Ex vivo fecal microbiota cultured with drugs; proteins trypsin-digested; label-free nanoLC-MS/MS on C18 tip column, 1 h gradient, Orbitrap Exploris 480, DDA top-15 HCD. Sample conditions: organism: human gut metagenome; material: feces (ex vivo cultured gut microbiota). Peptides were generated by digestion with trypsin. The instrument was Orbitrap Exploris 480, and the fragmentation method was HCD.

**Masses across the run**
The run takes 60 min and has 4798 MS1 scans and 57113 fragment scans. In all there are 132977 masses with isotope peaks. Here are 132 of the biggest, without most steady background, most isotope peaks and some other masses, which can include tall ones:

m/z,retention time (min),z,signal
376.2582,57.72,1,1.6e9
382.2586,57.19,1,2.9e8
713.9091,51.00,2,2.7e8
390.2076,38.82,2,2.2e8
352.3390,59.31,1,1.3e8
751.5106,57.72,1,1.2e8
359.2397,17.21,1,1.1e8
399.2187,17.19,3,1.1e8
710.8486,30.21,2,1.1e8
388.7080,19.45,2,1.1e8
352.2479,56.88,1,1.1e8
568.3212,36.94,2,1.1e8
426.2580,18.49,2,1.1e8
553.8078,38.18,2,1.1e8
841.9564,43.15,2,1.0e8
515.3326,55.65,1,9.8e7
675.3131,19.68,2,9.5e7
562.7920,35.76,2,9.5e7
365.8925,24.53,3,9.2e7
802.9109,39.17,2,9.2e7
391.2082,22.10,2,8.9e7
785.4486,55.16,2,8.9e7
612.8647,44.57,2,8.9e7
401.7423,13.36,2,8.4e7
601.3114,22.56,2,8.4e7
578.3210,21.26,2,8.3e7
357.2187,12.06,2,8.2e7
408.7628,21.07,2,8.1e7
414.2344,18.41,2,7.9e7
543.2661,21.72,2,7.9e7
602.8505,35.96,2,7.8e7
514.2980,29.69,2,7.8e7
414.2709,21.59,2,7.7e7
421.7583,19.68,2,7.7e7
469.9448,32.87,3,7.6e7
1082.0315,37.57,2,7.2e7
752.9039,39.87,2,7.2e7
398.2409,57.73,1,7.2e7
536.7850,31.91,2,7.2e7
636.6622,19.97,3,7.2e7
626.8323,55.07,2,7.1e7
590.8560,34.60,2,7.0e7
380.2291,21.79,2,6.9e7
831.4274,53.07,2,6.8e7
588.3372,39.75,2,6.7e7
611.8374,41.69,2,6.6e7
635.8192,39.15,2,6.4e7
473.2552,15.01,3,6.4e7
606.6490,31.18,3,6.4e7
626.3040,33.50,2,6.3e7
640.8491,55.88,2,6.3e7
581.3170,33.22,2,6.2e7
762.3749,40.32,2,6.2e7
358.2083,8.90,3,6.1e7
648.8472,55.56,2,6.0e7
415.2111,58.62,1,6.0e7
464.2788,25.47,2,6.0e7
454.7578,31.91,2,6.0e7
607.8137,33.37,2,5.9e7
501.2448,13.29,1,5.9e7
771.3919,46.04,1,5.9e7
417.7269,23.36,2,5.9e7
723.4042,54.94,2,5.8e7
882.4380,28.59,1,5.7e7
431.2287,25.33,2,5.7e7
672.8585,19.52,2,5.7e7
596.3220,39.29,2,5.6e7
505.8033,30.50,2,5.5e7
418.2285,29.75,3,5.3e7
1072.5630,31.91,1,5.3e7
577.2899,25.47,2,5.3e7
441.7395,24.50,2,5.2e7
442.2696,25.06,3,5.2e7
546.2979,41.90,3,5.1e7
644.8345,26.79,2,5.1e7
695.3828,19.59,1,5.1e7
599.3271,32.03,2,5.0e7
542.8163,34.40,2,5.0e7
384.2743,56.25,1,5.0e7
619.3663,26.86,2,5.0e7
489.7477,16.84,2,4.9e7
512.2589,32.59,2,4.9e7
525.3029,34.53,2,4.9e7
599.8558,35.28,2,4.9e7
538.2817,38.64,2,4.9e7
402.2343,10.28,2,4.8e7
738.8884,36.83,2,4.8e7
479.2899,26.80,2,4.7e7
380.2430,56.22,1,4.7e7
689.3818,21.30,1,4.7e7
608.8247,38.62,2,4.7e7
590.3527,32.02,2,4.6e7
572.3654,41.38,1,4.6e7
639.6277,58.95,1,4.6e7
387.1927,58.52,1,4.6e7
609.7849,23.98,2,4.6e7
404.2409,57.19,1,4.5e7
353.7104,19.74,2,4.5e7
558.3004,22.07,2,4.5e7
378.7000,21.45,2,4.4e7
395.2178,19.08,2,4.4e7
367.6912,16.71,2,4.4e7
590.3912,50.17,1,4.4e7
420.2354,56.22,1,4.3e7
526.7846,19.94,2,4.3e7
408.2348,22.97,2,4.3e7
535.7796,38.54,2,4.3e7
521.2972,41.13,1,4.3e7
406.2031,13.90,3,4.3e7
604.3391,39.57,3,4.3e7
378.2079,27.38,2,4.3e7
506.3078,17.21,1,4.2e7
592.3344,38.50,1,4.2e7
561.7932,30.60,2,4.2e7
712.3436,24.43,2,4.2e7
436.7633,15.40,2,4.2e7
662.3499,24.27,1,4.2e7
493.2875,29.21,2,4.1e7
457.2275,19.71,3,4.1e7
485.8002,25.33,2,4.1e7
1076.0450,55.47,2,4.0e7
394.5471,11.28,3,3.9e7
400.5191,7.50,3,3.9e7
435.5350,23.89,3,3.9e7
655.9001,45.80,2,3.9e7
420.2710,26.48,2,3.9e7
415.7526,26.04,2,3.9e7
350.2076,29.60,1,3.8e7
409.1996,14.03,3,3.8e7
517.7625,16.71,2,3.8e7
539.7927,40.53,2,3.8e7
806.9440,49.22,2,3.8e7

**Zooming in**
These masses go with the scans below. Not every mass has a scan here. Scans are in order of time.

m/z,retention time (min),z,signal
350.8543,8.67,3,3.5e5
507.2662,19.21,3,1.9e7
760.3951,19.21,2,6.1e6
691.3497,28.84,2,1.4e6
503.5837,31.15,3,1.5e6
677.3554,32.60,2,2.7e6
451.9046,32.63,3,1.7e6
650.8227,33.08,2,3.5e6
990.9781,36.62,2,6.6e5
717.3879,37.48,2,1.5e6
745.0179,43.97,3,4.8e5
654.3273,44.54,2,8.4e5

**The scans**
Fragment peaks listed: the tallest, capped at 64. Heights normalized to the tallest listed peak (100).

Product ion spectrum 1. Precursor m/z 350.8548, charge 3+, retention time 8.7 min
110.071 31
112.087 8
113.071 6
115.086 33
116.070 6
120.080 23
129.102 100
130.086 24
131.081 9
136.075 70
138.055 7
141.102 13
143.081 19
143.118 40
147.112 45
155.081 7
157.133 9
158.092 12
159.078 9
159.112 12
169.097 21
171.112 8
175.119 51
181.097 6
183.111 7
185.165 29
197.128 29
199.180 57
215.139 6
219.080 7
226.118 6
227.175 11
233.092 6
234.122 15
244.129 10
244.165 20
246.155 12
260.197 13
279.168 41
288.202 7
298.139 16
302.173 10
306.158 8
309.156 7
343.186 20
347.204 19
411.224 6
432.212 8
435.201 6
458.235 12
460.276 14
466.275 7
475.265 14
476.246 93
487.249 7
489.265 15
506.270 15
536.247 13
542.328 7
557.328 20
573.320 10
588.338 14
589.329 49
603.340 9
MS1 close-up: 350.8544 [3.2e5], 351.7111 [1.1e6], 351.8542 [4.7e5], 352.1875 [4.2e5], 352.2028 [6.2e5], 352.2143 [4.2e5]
Sequence: AVYNHYKR
Confidence: very low
Not ruled out: none found
Fragment ions: 175.119 = y1 +R, 466.275 = y3 +YK, 603.340 = y4 +H, 302.173 = y4²⁺, 171.112 = b2 +AV, 158.092 = y1-NH3, 432.212 = y6-NH3²⁺, 143.118 = a2, 110.071 = H immonium, 112.087 = R-NH3 immonium, 136.075 = Y immonium

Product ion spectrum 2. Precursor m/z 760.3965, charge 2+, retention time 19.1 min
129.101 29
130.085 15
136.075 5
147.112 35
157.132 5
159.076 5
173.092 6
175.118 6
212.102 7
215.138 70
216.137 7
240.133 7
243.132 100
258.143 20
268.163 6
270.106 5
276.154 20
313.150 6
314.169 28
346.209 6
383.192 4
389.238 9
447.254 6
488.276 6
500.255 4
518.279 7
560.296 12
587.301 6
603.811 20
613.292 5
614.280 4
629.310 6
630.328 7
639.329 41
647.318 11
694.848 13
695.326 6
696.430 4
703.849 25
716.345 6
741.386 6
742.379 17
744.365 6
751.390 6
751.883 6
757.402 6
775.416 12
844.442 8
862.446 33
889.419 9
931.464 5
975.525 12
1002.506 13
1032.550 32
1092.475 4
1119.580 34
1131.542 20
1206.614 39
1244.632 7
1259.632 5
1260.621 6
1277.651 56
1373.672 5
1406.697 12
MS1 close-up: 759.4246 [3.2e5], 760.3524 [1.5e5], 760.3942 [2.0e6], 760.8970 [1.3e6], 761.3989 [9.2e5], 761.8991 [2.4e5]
Sequence: IEASSGLSKEEIEK
Confidence: very high
Not ruled out: none found
Fragment ions: 147.112 = y1 +K, 276.154 = y2 +E, 389.238 = y3 +I, 518.279 = y4 +E, 647.318 = y5 +E, 775.416 = y6 +K, 862.446 = y7 +S, 975.525 = y8 +L, 1032.550 = y9 +G, 1119.580 = y10 +S, 560.296 = y10²⁺, 1206.614 = y11 +S, 603.811 = y11²⁺, 1277.651 = y12 +A, 639.329 = y12²⁺, 1406.697 = y13 +E, 703.849 = y13²⁺, 243.132 = b2 +IE, 314.169 = b3 +A, 1002.506 = b10, 1131.542 = b11 +E, 1244.632 = b12 +I, 1373.672 = b13 +E, 129.101 = y1-H2O, 130.085 = y1-NH3, 258.143 = y2-H2O, 629.310 = y5-H2O, 757.402 = y6-H2O, 844.442 = y7-H2O, 1259.632 = y12-H2O, 1260.621 = y12-NH3, 630.328 = y12-H2O²⁺, 694.848 = y13-H2O²⁺, 383.192 = b4-H2O, 215.138 = a2, 751.390 = prec-H2O²⁺, 751.883 = prec-NH3²⁺, 159.076 = int. AS

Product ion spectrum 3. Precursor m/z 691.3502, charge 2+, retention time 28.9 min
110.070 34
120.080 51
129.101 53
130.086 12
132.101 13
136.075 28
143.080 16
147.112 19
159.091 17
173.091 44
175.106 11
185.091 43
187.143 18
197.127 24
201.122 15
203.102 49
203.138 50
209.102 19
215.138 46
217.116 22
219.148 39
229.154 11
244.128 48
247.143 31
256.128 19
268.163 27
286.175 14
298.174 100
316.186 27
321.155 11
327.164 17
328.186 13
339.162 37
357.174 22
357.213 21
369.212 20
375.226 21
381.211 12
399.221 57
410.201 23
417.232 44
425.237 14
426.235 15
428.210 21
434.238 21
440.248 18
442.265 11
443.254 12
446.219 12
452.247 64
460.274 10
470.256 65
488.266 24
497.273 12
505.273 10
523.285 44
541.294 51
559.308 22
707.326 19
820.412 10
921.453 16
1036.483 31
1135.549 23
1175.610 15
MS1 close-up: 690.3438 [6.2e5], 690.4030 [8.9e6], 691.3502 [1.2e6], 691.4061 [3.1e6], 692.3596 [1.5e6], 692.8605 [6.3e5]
Sequence: VFVDTLTDNTTR
Confidence: high
Not ruled out: none found
Fragment ions: 707.326 = y6, 820.412 = y7 +L, 921.453 = y8 +T, 1036.483 = y9 +D, 1135.549 = y10 +V, 247.143 = b2 +VF, 219.148 = a2, 120.080 = F immonium

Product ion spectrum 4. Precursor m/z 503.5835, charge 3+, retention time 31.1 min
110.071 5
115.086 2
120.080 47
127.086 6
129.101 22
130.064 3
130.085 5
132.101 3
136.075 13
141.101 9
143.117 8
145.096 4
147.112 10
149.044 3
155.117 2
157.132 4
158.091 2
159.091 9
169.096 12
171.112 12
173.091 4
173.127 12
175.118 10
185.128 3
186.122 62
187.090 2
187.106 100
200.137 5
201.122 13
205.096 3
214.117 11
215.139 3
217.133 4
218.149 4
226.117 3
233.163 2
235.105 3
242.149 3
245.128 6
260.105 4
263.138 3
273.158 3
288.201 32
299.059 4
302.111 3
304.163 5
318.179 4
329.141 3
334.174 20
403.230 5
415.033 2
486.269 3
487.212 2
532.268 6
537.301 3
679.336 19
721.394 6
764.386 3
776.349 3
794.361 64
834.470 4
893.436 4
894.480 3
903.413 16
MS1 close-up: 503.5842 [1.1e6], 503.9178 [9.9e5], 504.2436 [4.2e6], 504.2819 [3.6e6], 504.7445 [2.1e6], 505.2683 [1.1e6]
Sequence: LSDWDKFNDVAAK
Confidence: moderate
Not ruled out: none found
Fragment ions: 147.112 = y1 +K, 218.149 = y2 +A, 145.096 = y3²⁺ +A, 764.386 = y7, 201.122 = b2 +LS, 129.101 = y1-H2O, 130.085 = y1-NH3, 200.137 = y2-H2O, 173.127 = a2, 120.080 = F immonium, 159.091 = W immonium

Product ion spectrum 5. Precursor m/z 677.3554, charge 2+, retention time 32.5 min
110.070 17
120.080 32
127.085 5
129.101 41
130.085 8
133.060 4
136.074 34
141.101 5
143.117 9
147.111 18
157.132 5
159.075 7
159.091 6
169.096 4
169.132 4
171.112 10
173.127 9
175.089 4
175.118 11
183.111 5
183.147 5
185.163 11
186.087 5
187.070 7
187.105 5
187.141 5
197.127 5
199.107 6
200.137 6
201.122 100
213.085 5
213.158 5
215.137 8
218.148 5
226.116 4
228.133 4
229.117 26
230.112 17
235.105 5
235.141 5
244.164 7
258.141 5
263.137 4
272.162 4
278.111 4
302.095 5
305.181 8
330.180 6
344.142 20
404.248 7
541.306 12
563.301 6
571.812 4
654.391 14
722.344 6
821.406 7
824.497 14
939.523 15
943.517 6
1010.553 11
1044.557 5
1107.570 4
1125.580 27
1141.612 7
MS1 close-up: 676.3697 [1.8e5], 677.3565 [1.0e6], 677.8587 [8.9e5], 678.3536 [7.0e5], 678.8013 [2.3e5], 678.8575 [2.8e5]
Sequence: DIDADGILHVSAK
Confidence: very high
Not ruled out: none found
Fragment ions: 147.111 = y1 +K, 218.148 = y2 +A, 305.181 = y3 +S, 404.248 = y4 +V, 541.306 = y5 +H, 654.391 = y6 +L, 824.497 = y8 +GI, 939.523 = y9 +D, 1010.553 = y10 +A, 1125.580 = y11 +D, 563.301 = y11²⁺, 229.117 = b2 +DI, 344.142 = b3 +D, 129.101 = y1-H2O, 130.085 = y1-NH3, 200.137 = y2-H2O, 1107.570 = y11-H2O, 201.122 = a2, 143.117 = int. GI-CO, 159.075 = int. SA, 169.096 = int. VS-H2O, 171.112 = int. GI, 187.070 = int. DA, 187.105 = int. VS, 258.141 = int. VSA, 302.095 = int. DAD, 110.070 = H immonium

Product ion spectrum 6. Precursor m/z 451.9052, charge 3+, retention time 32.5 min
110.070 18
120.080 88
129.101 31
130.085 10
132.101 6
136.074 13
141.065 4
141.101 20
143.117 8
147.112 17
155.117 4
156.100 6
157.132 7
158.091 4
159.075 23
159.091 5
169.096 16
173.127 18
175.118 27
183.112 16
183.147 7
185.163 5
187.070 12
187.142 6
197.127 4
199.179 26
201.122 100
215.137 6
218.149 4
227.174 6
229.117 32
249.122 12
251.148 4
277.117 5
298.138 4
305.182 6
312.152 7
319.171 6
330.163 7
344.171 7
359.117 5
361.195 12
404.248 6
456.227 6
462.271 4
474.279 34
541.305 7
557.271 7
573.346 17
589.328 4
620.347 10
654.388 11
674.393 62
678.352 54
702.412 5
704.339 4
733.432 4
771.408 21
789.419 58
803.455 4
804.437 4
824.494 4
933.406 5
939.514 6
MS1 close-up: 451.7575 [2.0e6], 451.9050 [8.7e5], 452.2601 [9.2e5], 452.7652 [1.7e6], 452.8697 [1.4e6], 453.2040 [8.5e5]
Same neutral mass as scan 5, in a different charge state and at about the same time. Shared peaks include that scan's y1, y2, y3, y4, y5, y6, y8 and y9.
Sequence: DIDADGILHVSAK
Confidence: very high
Not ruled out: none found
Fragment ions: 147.112 = y1 +K, 218.149 = y2 +A, 305.182 = y3 +S, 404.248 = y4 +V, 541.305 = y5 +H, 654.388 = y6 +L, 824.494 = y8 +GI, 939.514 = y9 +D, 229.117 = b2 +DI, 129.101 = y1-H2O, 130.085 = y1-NH3, 201.122 = a2, 359.117 = int. DADG, 110.070 = H immonium

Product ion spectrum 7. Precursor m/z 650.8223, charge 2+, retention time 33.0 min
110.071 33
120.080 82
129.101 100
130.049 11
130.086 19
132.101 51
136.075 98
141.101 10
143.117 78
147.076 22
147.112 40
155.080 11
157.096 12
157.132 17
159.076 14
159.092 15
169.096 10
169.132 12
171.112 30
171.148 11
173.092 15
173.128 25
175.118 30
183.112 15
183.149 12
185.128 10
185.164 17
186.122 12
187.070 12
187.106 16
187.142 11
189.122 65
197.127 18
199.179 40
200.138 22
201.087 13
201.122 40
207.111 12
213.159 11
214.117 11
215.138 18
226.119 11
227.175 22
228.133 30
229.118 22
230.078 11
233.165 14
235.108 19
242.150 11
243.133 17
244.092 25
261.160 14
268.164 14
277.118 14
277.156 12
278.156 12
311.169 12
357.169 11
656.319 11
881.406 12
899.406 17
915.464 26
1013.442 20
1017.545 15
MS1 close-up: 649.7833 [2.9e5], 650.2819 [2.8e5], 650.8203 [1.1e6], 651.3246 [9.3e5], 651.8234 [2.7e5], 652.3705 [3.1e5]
Sequence: LLDQGEAGDNVGL
Confidence: very high
Not ruled out: none found
Fragment ions: 132.101 = y1 +L, 189.122 = y2 +G, 227.175 = b2 +LL, 656.319 = b6, 899.406 = b9 +AGD, 1013.442 = b10 +N, 171.112 = y2-H2O, 881.406 = b9-H2O, 199.179 = a2

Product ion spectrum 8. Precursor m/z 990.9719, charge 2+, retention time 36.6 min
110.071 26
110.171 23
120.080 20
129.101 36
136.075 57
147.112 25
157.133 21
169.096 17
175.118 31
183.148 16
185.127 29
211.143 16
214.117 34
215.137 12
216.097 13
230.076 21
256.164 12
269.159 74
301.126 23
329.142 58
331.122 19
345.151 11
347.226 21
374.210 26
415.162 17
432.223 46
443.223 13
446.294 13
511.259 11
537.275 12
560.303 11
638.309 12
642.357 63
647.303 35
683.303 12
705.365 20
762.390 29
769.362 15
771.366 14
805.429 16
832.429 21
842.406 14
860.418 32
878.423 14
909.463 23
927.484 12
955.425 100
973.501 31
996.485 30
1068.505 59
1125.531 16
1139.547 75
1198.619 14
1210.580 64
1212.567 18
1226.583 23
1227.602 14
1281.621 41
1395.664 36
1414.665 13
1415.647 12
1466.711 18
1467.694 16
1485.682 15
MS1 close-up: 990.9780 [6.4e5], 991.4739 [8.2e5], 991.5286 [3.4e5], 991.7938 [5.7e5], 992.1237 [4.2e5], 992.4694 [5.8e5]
Sequence: ALTNDANAAAIGEMTYGAAR
Confidence: very high
Not ruled out: none found
Fragment ions: 175.118 = y1 +R, 374.210 = y4 +GAA, 537.275 = y5 +Y, 769.362 = y7 +MT, 955.425 = y9 +GE, 1068.505 = y10 +I, 1139.547 = y11 +A, 1210.580 = y12 +A, 1281.621 = y13 +A, 1395.664 = y14 +N, 1466.711 = y15 +A, 185.127 = b2 +AL, 771.366 = b8, 842.406 = b9 +A, 1212.567 = b13, 683.303 = b7-NH3, 157.133 = a2, 214.117 = int. AAA, 256.164 = int. AAI, 331.122 = int. TND, 136.075 = Y immonium

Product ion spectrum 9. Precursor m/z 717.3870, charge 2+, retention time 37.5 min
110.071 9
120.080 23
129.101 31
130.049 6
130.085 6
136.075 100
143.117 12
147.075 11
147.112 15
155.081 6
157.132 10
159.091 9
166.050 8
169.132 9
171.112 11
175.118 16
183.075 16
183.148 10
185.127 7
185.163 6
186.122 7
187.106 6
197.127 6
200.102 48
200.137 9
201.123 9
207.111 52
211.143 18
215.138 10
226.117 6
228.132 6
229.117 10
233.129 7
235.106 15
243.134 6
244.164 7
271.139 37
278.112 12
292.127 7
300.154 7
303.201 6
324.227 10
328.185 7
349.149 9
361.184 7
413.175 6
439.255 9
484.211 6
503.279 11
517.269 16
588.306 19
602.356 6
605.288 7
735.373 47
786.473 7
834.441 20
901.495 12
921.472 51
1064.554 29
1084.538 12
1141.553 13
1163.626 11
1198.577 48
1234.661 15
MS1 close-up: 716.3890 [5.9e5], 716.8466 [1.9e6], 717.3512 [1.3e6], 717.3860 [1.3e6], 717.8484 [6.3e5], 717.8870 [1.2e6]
Sequence: AQAVYDALVAEGVK
Confidence: very high
Not ruled out: none found
Fragment ions: 147.112 = y1 +K, 303.201 = y3 +GV, 503.279 = y5 +AE, 786.473 = y8 +ALV, 901.495 = y9 +D, 1064.554 = y10 +Y, 1163.626 = y11 +V, 1234.661 = y12 +A, 200.102 = b2 +AQ, 271.139 = b3 +A, 129.101 = y1-H2O, 130.085 = y1-NH3, 183.075 = b2-NH3, 300.154 = int. DAL, 136.075 = Y immonium

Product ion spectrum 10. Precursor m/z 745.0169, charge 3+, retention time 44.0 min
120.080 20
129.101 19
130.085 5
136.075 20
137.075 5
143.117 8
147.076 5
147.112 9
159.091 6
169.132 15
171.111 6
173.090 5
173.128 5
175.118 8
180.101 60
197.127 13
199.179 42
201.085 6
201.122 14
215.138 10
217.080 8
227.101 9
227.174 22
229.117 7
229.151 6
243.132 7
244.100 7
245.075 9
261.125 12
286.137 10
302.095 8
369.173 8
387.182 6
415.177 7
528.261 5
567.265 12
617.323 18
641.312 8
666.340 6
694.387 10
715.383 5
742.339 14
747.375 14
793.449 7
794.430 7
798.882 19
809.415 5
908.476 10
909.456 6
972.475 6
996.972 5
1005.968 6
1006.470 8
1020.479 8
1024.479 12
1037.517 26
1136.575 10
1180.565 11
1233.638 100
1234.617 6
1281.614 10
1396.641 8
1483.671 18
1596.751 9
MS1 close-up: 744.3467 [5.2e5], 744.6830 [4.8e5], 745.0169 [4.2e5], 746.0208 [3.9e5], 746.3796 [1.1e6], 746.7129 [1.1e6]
Sequence: no peptide assigned

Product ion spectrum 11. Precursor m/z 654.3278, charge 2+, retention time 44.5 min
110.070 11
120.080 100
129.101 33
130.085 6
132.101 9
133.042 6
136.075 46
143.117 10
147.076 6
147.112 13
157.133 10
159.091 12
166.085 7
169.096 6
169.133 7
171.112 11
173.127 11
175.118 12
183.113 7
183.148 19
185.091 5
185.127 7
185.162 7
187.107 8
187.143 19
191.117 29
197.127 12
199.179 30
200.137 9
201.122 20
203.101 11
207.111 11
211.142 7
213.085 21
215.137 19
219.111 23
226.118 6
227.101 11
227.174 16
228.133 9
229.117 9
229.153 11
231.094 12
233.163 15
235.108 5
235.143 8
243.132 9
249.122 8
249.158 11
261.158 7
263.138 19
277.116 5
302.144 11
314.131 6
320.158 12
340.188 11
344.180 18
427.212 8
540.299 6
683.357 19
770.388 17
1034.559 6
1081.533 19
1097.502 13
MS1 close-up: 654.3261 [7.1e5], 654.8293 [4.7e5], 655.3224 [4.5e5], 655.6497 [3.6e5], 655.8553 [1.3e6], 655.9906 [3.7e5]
Sequence: no peptide assigned

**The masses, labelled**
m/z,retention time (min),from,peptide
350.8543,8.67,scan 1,AVYNHYKR (only a guess)
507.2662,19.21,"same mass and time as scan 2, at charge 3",IEASSGLSKEEIEK
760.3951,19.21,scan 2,IEASSGLSKEEIEK
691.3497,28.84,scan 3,VFVDTLTDNTTR
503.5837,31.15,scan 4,LSDWDKFNDVAAK (uncertain)
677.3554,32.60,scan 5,DIDADGILHVSAK
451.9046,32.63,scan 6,DIDADGILHVSAK
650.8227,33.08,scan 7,LLDQGEAGDNVGL
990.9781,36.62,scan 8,ALTNDANAAAIGEMTYGAAR
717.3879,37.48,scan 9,AQAVYDALVAEGVK
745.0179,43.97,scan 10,unlabelled
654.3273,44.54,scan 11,unlabelled